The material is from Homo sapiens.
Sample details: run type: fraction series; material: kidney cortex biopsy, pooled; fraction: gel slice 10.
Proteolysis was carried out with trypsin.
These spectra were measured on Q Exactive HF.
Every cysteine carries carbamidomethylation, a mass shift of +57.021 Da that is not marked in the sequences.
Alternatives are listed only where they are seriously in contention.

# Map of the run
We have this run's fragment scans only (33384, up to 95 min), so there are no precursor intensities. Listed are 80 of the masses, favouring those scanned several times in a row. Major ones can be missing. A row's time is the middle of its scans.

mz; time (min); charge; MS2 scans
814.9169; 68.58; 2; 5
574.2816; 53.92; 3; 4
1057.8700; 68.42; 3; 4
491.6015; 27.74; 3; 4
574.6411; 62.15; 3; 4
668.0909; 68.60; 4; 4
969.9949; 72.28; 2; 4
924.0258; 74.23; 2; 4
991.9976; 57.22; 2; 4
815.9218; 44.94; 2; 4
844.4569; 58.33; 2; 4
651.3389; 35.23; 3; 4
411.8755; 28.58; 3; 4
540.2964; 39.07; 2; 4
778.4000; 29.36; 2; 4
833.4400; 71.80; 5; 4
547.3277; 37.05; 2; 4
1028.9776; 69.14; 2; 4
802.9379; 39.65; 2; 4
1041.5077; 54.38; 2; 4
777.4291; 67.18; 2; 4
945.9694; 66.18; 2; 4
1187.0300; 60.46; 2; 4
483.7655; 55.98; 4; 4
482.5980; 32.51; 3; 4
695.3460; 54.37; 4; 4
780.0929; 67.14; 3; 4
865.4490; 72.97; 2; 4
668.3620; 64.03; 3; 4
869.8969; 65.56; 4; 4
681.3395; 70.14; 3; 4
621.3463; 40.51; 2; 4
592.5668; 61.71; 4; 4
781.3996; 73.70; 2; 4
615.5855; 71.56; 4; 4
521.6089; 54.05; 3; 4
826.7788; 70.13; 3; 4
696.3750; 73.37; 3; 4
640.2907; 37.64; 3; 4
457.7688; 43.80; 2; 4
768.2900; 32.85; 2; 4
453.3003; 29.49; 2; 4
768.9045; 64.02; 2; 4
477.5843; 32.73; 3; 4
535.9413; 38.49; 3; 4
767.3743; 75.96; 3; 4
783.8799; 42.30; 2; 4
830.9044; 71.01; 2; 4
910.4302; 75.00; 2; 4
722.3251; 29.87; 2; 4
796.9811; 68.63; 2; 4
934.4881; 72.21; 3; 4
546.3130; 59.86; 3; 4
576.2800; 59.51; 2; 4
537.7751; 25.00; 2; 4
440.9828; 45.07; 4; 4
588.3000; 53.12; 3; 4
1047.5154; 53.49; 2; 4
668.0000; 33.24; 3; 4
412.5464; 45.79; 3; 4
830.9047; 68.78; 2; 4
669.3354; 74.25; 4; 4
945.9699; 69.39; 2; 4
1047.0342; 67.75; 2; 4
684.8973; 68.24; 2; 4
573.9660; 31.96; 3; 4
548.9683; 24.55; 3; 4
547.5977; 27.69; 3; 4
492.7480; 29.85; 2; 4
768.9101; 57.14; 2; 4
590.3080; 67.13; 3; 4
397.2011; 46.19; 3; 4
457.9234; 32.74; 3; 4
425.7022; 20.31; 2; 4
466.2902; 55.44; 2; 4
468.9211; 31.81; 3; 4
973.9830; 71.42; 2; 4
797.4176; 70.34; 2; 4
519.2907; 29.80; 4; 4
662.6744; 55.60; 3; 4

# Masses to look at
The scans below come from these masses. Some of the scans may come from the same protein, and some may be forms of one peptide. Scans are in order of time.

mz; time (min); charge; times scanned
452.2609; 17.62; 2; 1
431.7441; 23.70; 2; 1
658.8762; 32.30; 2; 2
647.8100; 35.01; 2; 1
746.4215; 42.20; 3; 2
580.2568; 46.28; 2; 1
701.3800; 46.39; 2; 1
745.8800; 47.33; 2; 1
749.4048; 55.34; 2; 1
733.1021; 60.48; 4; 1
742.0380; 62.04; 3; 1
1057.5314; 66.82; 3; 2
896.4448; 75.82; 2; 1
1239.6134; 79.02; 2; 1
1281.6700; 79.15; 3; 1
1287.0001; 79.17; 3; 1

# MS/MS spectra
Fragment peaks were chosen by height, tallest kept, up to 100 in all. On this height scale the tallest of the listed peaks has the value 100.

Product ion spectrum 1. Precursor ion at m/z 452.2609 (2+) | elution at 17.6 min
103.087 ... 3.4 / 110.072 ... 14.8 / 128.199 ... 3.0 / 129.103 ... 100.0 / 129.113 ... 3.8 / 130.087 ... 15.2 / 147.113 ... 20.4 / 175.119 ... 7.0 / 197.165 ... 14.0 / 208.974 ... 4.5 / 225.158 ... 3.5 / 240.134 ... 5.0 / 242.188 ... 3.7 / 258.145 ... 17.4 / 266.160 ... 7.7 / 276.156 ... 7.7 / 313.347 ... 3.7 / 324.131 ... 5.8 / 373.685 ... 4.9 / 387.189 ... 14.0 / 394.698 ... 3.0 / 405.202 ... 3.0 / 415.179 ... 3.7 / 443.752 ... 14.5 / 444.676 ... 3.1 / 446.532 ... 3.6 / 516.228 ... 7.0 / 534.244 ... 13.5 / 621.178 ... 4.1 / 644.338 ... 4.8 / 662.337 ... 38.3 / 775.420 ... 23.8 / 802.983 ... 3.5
Leading candidate: KIKEEEK (confidence 50%); KLKEEEK (confidence 50%)
Leucine and isoleucine cannot be told apart here.
Fragment assignments, assuming the first: {"y1-H2O": 129.103, "y5": 662.337, "y6": 775.420, "y1": 147.113, "y2-H2O": 258.145, "y1-NH3": 130.087, "p-NH3²⁺": 443.752, "y3-H2O": 387.189, "y4": 534.244, "y2": 276.156, "y4-H2O": 516.228, "y5-H2O": 644.338, "b2": 242.188, "b2-NH3": 225.158, "y3": 405.202}

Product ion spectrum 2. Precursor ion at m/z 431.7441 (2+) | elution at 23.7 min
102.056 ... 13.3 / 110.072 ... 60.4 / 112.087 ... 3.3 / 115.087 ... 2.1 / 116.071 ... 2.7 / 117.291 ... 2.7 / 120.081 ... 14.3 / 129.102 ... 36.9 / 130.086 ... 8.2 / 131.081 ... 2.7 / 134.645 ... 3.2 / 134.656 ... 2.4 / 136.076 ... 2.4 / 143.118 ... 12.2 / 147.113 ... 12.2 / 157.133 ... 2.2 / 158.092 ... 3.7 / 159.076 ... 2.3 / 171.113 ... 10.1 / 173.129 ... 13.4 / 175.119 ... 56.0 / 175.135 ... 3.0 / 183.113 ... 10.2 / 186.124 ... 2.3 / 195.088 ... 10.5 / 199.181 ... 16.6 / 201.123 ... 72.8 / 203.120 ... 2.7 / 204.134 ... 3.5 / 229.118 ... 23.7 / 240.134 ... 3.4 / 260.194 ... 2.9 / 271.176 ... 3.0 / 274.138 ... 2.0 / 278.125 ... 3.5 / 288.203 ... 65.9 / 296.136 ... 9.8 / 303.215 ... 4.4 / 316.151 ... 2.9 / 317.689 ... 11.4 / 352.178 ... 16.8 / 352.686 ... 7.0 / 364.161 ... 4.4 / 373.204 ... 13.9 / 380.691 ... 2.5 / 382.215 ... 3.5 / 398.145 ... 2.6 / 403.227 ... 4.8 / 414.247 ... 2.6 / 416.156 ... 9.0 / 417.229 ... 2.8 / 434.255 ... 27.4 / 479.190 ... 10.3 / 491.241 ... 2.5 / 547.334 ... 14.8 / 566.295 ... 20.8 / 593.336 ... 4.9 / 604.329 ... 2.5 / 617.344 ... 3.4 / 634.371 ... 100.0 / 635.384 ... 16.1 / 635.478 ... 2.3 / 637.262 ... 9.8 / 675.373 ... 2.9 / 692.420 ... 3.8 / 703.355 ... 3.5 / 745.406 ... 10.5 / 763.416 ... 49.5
Leading candidate: VESIMKR (confidence 99%)
Fragment assignments: {"y5": 634.371, "a2": 201.123, "y1": 175.119, "y6": 763.416, "y3": 434.255, "b2": 229.118, "y4": 547.334, "y6-H2O²⁺": 373.204, "imm E": 102.056, "y5²⁺": 317.689, "y6-H2O": 745.406, "y2": 303.215, "y1-NH3": 158.092, "y6²⁺": 382.215, "y5-NH3": 617.344, "imm R-NH3": 112.087, "b3": 316.151, "y3-NH3": 417.229}
Probably co-isolated: TGHYDLR/2 at m/z 431.21, with b2 159.076, y2 288.203, b3 296.136, y3 403.227, y4 566.295, y5 703.355

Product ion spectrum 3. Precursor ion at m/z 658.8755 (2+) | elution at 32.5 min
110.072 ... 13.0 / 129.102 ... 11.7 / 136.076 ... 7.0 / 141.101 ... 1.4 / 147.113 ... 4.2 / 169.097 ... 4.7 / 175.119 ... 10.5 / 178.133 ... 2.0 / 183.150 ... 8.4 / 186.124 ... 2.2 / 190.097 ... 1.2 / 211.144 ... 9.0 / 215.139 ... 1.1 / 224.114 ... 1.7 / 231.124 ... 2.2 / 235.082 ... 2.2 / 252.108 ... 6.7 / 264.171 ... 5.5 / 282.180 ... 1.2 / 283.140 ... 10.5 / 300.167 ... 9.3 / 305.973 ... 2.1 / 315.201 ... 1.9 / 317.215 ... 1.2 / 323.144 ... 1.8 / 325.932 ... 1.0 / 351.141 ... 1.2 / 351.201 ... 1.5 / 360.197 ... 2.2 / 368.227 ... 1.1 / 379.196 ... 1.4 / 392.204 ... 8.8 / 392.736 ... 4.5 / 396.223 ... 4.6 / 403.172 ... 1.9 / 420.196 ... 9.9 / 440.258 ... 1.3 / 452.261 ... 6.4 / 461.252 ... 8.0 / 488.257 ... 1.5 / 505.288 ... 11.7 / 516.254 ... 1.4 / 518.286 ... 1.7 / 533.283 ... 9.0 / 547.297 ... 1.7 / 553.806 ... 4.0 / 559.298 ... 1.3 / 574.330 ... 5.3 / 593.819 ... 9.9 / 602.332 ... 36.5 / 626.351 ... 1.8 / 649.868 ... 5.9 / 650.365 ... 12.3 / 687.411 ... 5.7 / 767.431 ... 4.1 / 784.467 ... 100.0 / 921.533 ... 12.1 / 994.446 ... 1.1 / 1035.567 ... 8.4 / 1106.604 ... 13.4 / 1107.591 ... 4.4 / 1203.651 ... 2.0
Leading candidate: LPANHPLLTGQR (confidence 99%)
Fragment assignments: {"y7": 784.467, "y11²⁺": 602.332, "y10": 1106.604, "imm H": 110.072, "p-NH3²⁺": 650.365, "y8": 921.533, "a5": 505.288, "y1": 175.119, "internal PAN": 283.140, "internal PANH": 420.196, "y11-NH3²⁺": 593.819, "b2": 211.144, "b5": 533.283, "a2": 183.150, "y9": 1035.567, "internal NH": 252.108, "y8-H2O²⁺": 452.261, "p-H2O²⁺": 649.868, "y6": 687.411, "b3-H2O": 264.171, "y5": 574.330, "internal PA": 169.097, "b4": 396.223, "y7²⁺": 392.736, "y10²⁺": 553.806, "y3": 360.197, "y11": 1203.651, "internal ANH": 323.144, "y9²⁺": 518.286, "internal NH-CO": 224.114, "internal PA-CO": 141.101, "b5-NH3": 516.254, "b4-NH3": 379.196, "b3": 282.180, "a4": 368.227, "internal LT": 215.139}

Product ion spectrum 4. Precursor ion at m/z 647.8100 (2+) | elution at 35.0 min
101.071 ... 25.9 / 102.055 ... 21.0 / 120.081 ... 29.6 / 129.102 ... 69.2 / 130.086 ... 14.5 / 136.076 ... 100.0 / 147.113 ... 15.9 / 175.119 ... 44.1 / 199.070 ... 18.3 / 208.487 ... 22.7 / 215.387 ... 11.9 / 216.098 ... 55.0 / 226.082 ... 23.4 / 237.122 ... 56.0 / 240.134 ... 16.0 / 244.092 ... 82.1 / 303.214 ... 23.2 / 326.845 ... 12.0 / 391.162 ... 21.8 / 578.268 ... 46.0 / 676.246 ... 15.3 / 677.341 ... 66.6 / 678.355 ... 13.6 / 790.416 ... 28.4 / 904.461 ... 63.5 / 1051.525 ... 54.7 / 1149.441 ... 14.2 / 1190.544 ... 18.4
Leading candidate: NEFNLVCDRK (confidence 90%)
Fragment assignments: {"b2": 244.092, "y1-H2O": 129.102, "y5": 677.341, "y7": 904.461, "a2": 216.098, "y8": 1051.525, "y4": 578.268, "imm F": 120.081, "y6": 790.416, "b2-H2O": 226.082, "y2": 303.214, "b3": 391.162, "imm E": 102.055, "y1": 147.113, "y1-NH3": 130.086}

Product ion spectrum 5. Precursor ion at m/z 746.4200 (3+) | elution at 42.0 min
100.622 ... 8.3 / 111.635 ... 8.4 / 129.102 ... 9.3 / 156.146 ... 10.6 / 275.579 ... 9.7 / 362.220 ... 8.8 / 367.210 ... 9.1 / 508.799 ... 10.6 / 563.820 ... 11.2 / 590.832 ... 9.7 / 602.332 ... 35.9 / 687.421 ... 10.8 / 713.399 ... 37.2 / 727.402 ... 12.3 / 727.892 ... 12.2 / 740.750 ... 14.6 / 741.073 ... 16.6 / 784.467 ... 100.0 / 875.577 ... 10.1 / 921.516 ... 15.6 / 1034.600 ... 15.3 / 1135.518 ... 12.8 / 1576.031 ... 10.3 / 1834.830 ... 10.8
Against scan 3, this peptide measures about 920.50 Da heavier. Recurring here: that scan's y6, y7 and y11²⁺.
Leading candidate: [Gln->pyro-Glu]-QVRPVTEKLPANHPLLTGQR (confidence 90%)
Fragment assignments: {"y7": 784.467, "y11²⁺": 602.332, "b8": 921.516, "b9": 1034.600, "p-NH3³⁺": 740.750, "b13²⁺": 727.402, "y6": 687.421, "b9-H2O²⁺": 508.799, "b3": 367.210}

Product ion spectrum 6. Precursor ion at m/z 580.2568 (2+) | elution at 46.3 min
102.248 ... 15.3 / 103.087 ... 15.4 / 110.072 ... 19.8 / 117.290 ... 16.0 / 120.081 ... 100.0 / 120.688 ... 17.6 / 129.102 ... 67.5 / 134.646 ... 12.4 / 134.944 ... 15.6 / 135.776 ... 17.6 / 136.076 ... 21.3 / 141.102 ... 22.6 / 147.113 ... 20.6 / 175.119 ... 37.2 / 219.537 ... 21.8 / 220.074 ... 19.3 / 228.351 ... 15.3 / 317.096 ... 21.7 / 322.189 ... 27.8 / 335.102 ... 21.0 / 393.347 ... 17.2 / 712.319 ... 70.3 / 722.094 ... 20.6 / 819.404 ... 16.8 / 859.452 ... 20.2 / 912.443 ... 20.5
Leading candidate: CSSIFMMQR (confidence 70%)
Fragment assignments: {"imm F": 120.081, "y5": 712.319, "y1": 175.119, "b3-H2O": 317.096, "b3": 335.102, "y7": 912.443, "a2": 220.074}

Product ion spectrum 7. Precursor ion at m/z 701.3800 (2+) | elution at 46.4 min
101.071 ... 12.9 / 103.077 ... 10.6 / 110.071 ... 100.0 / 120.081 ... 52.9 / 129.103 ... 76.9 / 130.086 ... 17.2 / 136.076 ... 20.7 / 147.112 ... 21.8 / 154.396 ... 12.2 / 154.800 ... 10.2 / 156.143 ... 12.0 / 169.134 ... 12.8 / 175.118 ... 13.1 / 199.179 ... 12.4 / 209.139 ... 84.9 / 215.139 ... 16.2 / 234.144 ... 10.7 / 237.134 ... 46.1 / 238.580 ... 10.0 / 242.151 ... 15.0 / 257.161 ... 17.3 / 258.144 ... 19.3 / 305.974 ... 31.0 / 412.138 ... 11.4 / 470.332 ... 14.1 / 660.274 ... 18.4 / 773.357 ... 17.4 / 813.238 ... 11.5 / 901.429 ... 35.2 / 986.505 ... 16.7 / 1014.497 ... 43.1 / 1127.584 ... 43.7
Leading candidate: GRMDEAIQLIQK (confidence 99%)
Fragment assignments: {"y1-H2O": 129.103, "b10": 1127.584, "b9": 1014.497, "y1": 147.112, "y2-NH3": 258.144, "b6": 660.274, "b7": 773.357, "y2-H2O": 257.161, "y1-NH3": 130.086, "a9": 986.505, "imm Q": 101.071}

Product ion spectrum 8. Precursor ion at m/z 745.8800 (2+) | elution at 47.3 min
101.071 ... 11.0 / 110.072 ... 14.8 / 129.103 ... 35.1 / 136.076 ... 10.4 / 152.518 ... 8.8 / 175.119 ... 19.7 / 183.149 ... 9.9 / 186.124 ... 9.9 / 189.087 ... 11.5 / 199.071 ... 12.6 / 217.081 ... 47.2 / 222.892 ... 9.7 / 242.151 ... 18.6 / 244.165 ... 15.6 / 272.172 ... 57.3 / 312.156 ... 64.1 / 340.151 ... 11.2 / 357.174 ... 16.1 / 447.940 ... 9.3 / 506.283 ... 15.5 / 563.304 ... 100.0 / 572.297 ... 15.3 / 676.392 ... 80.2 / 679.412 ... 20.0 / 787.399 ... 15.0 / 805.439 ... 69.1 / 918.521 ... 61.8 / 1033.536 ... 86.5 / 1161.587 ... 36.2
Leading candidate: DTLQDLELGPHPR (confidence 90%)
Fragment assignments: {"y5": 563.304, "y9": 1033.536, "y6": 676.392, "y7": 805.439, "b3-H2O": 312.156, "y8": 918.521, "y2": 272.172, "b2": 217.081, "y10": 1161.587, "y1": 175.119, "internal LQ": 242.151, "internal LQD": 357.174, "y4": 506.283, "y10-H2O²⁺": 572.297, "imm H": 110.072, "b2-H2O": 199.071, "a2": 189.087, "imm Q": 101.071}

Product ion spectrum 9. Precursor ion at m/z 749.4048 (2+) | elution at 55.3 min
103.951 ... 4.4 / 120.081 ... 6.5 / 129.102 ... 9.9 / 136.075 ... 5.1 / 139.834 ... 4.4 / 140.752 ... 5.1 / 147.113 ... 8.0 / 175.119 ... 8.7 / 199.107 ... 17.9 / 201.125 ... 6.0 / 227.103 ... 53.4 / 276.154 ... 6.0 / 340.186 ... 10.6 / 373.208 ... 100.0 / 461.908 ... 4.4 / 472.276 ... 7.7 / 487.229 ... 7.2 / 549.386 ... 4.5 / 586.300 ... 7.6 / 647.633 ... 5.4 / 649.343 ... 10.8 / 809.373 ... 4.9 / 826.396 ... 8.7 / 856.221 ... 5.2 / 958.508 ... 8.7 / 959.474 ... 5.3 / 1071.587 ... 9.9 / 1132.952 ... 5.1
Leading candidate: LSPELMNQLVPEK (confidence 99%)
Fragment assignments: {"y3": 373.208, "internal PE": 227.103, "internal PE-CO": 199.107, "y11²⁺": 649.343, "internal PEL": 340.186, "y1-H2O": 129.102, "y9": 1071.587, "y8": 958.508, "y1": 147.113, "y4": 472.276, "b2": 201.125, "y2": 276.154}

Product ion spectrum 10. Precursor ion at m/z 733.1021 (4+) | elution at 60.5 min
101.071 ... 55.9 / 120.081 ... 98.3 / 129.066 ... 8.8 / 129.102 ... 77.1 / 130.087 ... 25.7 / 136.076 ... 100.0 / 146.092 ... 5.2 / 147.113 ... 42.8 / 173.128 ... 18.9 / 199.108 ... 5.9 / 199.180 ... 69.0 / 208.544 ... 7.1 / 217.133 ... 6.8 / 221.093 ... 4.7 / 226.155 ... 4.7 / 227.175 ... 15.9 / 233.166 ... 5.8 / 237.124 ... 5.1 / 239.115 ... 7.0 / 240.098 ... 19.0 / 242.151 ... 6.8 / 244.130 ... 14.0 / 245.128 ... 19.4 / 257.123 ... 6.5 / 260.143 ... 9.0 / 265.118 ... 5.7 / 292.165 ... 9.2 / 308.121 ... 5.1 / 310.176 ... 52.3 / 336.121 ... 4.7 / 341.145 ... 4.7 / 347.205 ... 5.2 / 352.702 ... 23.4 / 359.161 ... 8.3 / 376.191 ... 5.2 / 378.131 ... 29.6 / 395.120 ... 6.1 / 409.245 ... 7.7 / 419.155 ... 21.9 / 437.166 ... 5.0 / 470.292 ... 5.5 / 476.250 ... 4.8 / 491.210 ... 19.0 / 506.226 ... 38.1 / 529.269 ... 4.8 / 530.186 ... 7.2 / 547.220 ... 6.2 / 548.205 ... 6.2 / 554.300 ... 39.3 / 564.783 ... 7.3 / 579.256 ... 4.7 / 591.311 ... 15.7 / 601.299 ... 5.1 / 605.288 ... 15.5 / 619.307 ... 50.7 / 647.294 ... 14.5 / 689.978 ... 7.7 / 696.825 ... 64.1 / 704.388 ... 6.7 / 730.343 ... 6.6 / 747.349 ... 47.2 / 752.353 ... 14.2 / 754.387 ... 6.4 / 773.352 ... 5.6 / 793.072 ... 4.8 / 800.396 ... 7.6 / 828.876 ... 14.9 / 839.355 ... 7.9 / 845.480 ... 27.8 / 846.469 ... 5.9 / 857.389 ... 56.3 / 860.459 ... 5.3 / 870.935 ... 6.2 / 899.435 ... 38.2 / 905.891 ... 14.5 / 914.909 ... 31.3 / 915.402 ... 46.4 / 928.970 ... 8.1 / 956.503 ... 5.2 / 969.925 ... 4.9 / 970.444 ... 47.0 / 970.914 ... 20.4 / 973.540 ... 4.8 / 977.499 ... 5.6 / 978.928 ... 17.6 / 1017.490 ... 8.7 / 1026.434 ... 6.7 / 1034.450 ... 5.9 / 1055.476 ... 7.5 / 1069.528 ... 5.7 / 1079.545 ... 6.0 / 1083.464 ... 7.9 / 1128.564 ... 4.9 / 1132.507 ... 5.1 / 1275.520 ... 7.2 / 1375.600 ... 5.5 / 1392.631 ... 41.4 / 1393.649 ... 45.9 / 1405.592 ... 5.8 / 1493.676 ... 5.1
Leading candidate: LIKDDFLQQN[Deamidated]GYTPYDRFCPFYK (confidence 99%)
Fragment assignments: {"imm Y": 136.076, "imm F": 120.081, "y1-H2O": 129.102, "a2": 199.180, "y10²⁺": 696.825, "y13²⁺": 857.389, "imm Q": 101.071, "y2": 310.176, "y11²⁺": 747.349, "y1": 147.113, "y10": 1392.631, "y4": 554.300, "b15²⁺": 899.435, "internal KDDF": 506.226, "y14²⁺": 914.909, "internal DDF": 378.131, "b7": 845.480, "y1-NH3": 130.087, "internal PF": 245.128, "internal DDFL": 491.210, "y15²⁺": 978.928, "b2": 227.175, "y12²⁺": 828.876, "y14-H2O²⁺": 905.891, "internal KD": 244.130, "y2-H2O": 292.165, "y7": 1017.490, "internal PYDRFC": 839.355, "internal LQ": 242.151, "internal PF-CO": 217.133, "internal QQ": 257.123, "y16-NH3²⁺": 1034.450, "internal TP": 199.108, "internal YT": 265.118, "y10-NH3": 1375.600, "b4": 470.292, "b8-NH3": 956.503, "internal YT-CO": 237.124, "y8": 1132.507, "y11": 1493.676, "internal N[Deamidated]GYT": 437.166, "y15-H2O²⁺": 969.925, "b8": 973.540, "internal N[Deamidated]GY": 336.121, "internal GY": 221.093}

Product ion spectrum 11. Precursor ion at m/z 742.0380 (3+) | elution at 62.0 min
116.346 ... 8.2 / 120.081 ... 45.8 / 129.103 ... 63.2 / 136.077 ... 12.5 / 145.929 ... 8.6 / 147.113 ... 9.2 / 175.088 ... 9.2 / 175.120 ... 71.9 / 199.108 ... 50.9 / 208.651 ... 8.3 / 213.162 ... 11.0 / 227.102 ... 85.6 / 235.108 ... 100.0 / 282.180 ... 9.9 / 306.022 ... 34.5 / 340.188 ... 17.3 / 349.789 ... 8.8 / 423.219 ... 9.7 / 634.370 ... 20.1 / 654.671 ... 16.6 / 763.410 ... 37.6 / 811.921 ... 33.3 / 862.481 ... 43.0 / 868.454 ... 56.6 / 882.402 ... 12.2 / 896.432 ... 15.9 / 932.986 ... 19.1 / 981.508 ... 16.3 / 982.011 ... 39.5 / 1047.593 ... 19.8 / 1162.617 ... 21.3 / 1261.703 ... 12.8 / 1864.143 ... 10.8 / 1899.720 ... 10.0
Against scan 2, this peptide measures about 1361.62 Da heavier. Shared peaks include scan 2's y1, y5 and y6.
Leading candidate: DFPELTMEVDGKVESIMKR (confidence 99%)
Fragment assignments: {"a2": 235.108, "internal PE": 227.102, "y1": 175.120, "y15²⁺": 868.454, "internal PE-CO": 199.108, "imm F": 120.081, "y7": 862.481, "y6": 763.410, "y14²⁺": 811.921, "y10": 1162.617, "y5": 634.370, "y9": 1047.593, "y16²⁺": 932.986, "internal PEL": 340.188, "y17³⁺": 654.671, "y17²⁺": 981.508, "y11": 1261.703}

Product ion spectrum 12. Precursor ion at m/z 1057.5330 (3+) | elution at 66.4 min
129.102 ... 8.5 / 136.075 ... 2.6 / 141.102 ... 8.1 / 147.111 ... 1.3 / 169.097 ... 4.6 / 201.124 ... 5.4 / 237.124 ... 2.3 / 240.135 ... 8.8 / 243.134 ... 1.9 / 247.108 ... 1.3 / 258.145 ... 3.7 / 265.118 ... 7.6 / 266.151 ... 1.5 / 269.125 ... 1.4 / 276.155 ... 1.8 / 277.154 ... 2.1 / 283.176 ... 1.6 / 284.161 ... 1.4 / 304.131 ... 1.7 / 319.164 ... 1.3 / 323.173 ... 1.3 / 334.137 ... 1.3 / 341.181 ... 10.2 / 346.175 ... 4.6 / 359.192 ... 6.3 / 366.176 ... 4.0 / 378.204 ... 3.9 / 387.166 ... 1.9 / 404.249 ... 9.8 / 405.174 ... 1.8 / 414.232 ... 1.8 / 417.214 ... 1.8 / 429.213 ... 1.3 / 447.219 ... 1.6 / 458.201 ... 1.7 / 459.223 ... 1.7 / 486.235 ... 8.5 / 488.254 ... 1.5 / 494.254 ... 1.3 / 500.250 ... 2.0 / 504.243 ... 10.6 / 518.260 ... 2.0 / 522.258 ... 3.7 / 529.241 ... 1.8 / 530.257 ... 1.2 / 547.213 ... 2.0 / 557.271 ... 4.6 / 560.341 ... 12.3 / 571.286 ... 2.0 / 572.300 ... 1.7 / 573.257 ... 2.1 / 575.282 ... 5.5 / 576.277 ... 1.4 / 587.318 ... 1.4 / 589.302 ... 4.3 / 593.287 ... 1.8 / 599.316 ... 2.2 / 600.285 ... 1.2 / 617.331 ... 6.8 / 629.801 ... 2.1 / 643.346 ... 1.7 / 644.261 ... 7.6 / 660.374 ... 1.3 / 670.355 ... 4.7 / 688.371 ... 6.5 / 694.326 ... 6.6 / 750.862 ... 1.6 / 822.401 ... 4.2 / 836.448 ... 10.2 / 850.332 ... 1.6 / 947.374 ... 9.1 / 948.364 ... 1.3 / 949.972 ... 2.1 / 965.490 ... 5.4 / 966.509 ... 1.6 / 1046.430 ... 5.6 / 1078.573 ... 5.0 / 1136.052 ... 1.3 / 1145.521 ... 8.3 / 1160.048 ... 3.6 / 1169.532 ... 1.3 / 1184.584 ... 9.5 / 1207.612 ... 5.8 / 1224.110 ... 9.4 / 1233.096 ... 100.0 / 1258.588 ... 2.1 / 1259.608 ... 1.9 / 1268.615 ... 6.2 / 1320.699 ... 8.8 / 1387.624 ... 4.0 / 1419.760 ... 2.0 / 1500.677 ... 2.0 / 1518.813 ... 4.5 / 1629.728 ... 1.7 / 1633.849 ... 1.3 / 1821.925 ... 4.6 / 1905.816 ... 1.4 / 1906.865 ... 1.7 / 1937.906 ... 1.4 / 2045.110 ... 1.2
Leading candidate: GTVTYIAPPGNYDTSDVVLELEFEGVKEK (confidence 99%)
Fragment assignments: {"y22²⁺": 1233.096, "y5": 560.341, "b5-H2O": 504.243, "y7": 836.448, "b4-H2O": 341.181, "y3": 404.249, "y21²⁺": 1184.584, "y22-H2O²⁺": 1224.110, "y11": 1320.699, "b3-H2O": 240.135, "y1-H2O": 129.102, "internal AP-CO": 141.102, "internal PPGNYD": 644.261, "internal TY": 265.118, "b6-H2O": 617.331, "b7-H2O": 688.371, "b4": 359.192, "y23²⁺": 1268.615, "y10": 1207.612, "y8": 965.490, "internal TV": 201.124, "y9": 1078.573, "internal AP": 169.097, "y16": 1821.925, "y13": 1518.813, "internal PPGN": 366.176, "internal TYI": 378.204, "b3": 258.145, "b5": 522.258, "imm Y": 136.075, "internal TY-CO": 237.124, "internal YI": 277.154, "y12": 1419.760, "internal PGNYD": 547.213, "y23-H2O²⁺": 1259.608, "internal LE": 243.134, "y2": 276.155, "internal PPGNY": 529.241, "internal EGVK": 414.232, "internal APP": 266.151, "internal PGN": 269.125, "internal APPG": 323.173, "internal TY-H2O": 247.108, "y20²⁺": 1136.052, "y1": 147.111, "internal FEG": 334.137, "y14": 1633.849}

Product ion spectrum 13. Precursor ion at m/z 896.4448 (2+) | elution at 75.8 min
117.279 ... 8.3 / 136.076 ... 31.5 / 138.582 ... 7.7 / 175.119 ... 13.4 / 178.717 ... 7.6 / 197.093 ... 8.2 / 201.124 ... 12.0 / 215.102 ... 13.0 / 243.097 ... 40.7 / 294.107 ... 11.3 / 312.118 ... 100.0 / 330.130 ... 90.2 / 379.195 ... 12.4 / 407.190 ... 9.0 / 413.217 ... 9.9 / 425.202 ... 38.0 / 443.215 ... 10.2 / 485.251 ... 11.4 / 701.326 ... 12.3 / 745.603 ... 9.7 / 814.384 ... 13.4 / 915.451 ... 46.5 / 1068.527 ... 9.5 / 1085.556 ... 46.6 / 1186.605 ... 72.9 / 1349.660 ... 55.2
Leading candidate: [Acetyl]-EASIYTGITLSEYFR (confidence 90%)
Fragment assignments: {"b3-H2O": 312.118, "b3": 330.130, "y10": 1186.605, "y11": 1349.660, "y9": 1085.556, "y7": 915.451, "b2": 243.097, "b4-H2O": 425.202, "imm Y": 136.076, "y1": 175.119, "a2": 215.102, "y5": 701.326, "internal SI": 201.124, "y3": 485.251, "b4": 443.215, "y9-NH3": 1068.527}

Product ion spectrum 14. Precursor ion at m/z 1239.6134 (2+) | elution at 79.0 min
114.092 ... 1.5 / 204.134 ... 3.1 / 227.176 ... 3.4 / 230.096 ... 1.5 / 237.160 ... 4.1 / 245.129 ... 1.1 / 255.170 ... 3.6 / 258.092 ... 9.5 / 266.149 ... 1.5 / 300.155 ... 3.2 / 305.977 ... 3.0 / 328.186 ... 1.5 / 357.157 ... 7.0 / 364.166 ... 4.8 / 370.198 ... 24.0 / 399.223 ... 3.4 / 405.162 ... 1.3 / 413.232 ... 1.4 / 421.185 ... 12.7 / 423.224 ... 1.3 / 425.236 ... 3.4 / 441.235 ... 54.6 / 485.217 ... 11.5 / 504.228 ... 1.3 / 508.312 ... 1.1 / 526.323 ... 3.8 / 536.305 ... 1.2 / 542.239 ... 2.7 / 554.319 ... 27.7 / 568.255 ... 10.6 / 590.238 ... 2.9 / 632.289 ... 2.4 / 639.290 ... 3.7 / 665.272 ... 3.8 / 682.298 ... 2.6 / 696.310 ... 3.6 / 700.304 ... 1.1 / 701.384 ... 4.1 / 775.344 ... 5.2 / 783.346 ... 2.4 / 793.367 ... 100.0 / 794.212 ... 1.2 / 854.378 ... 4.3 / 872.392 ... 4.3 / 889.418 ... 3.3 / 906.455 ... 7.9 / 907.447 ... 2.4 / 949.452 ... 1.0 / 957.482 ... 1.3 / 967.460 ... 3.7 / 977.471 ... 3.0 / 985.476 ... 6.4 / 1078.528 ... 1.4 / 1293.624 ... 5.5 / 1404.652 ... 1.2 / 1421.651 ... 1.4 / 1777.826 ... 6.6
Leading candidate: [Acetyl]-VLDALFPCVQGGTTAIPGAFGCGK (confidence 90%)
Fragment assignments: {"y8": 793.367, "b4": 441.235, "b5": 554.319, "b3": 370.198, "y4": 421.185, "internal PCVQ": 485.217, "y5": 568.255, "internal PC": 258.092, "y9": 906.455, "internal PCV": 357.157, "y18": 1777.826, "y14": 1293.624, "y3": 364.166, "b6": 701.384, "b2-H2O": 237.160, "a5": 526.323, "y6": 639.290, "b2": 255.170, "y7": 696.310, "a2": 227.176, "y18²⁺": 889.418, "internal LDA": 300.155, "y2": 204.134, "y10": 977.471, "internal PGAFGC": 590.238, "internal PCVQG": 542.239, "internal PC-CO": 230.096, "a1": 114.092, "y11": 1078.528, "b4-H2O": 423.224, "internal FPCV": 504.228, "y15-NH3": 1404.652, "b5-H2O": 536.305, "internal FP": 245.129}

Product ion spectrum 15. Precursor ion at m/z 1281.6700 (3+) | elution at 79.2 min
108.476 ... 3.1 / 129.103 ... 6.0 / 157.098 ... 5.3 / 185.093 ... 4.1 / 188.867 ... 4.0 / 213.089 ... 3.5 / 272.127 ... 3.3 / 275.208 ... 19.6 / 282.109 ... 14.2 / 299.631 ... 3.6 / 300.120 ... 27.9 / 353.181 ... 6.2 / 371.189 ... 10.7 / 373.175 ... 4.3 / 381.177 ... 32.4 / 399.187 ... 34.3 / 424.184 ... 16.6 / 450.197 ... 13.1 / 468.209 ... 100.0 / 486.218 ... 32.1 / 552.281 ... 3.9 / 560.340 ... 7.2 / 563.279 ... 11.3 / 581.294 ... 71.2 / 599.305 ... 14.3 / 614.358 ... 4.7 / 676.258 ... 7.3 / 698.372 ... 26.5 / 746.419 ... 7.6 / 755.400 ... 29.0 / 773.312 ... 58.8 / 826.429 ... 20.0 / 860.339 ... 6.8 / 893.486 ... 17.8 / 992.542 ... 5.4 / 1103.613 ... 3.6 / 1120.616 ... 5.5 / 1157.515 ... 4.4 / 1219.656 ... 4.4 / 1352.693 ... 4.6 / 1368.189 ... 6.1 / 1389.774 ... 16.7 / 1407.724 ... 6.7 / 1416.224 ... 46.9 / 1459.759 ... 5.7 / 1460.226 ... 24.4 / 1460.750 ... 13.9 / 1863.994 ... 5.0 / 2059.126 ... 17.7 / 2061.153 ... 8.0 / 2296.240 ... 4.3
Leading candidate: [Delta:H(2)C(2)]-EGSVSIVGAVSPPGGDFSDPVTSATLGIVQVFWGLDKK (confidence 40%)
Fragment assignments: {"b5-H2O": 468.209, "b6-H2O": 581.294, "y27²⁺": 1416.224, "b4": 399.187, "b4-H2O": 381.177, "b5": 486.218, "b8": 755.400, "b3": 300.120, "b7": 698.372, "b9": 826.429, "y2": 275.208, "y7": 893.486, "y19": 2059.126, "y12": 1389.774, "internal PPGGD": 424.184, "b6": 599.305, "b3-H2O": 282.109, "a4": 371.189, "y6": 746.419, "y5": 560.340, "y27-NH3²⁺": 1407.724, "y1-H2O": 129.103, "y28²⁺": 1459.759, "y9": 1120.616, "y8": 992.542, "internal VG": 157.098, "a2": 185.093, "b2": 213.089, "a3": 272.127}

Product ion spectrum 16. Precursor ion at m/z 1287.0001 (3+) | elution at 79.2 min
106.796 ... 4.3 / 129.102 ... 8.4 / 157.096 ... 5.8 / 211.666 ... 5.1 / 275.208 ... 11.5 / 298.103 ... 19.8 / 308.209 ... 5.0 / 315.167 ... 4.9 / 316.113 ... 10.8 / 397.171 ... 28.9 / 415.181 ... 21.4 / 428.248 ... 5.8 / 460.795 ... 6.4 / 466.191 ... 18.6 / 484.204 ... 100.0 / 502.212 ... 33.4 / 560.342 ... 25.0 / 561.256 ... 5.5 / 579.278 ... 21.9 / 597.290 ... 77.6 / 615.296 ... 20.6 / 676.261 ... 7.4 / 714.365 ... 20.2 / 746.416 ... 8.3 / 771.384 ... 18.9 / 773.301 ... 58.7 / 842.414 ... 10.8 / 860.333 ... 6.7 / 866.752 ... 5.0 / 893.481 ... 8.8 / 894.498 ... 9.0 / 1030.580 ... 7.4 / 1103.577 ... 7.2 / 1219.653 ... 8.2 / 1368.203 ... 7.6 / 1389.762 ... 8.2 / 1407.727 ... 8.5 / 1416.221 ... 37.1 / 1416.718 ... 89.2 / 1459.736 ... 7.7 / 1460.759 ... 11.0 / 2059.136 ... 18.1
Leading candidate: [Acetyl]-EGSVSIVGAVSPPGGDFSDPVTSATLGIVQVFWGLDKK (confidence 40%)
Fragment assignments: {"b5-H2O": 484.204, "y27²⁺ M+1": 1416.718, "b6-H2O": 597.290, "y27²⁺": 1416.221, "b5": 502.212, "b4-H2O": 397.171, "y5": 560.342, "b4": 415.181, "b6": 615.296, "b7": 714.365, "b3-H2O": 298.103, "b8": 771.384, "y19": 2059.136, "y2": 275.208, "b3": 316.113, "b9": 842.414, "y7": 893.481, "y27-NH3²⁺": 1407.727, "y1-H2O": 129.102, "y6": 746.416, "y12": 1389.762, "y28²⁺": 1459.736, "y9-NH3": 1103.577, "internal VG": 157.096, "internal GAVS": 315.167}

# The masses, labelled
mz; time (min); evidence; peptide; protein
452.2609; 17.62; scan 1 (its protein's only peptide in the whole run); KIKEEEK (I or L uncertain); CUL5 (or a close relative) (rests on one peptide)
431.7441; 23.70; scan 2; VESIMKR; ATP6V1A
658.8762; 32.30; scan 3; LPANHPLLTGQR; ATP6V1A
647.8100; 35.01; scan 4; NEFNLVCDRK; SLC22A13
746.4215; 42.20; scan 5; [Gln->pyro-Glu]-QVRPVTEKLPANHPLLTGQR; ATP6V1A
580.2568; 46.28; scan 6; CSSIFMMQR (uncertain); SLC22A13, if the peptide is right
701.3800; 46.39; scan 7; GRMDEAIQLIQK; SLC22A13
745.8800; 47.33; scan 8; DTLQDLELGPHPR; SLC22A13
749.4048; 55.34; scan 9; LSPELMNQLVPEK; SLC22A13
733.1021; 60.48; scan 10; LIKDDFLQQN[Deamidated]GYTPYDRFCPFYK; ATP6V1A
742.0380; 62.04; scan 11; DFPELTMEVDGKVESIMKR; ATP6V1A
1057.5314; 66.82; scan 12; GTVTYIAPPGNYDTSDVVLELEFEGVKEK; ATP6V1A
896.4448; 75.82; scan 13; [Acetyl]-EASIYTGITLSEYFR; ATP6V1A
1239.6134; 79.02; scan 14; [Acetyl]-VLDALFPCVQGGTTAIPGAFGCGK; ATP6V1A
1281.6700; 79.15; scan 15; [Delta:H(2)C(2)]-EGSVSIVGAVSPPGGDFSDPVTSATLGIVQVFWGLDKK (only a guess); ATP6V1A, if the peptide is right
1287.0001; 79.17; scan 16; [Acetyl]-EGSVSIVGAVSPPGGDFSDPVTSATLGIVQVFWGLDKK (only a guess); ATP6V1A, if the peptide is right

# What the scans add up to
- Scans 2, 3, 5, 10, 11, 12, 13 and 14: 8 peptides of V-type proton ATPase catalytic subunit A (ATP6V1A, P38606). These scans cover residues 174-202, 213-256, 290-308, 324-338 and 514-536 of its 617 residues. Scans 15 and 16 may belong here too.
- Scans 4, 7, 8 and 9: 4 peptides of Solute carrier family 22 member 13 (SLC22A13, Q9Y226). These scans cover residues 125-134, 282-293, 302-314 and 509-521 of its 551 residues. Scan 6 may belong here too.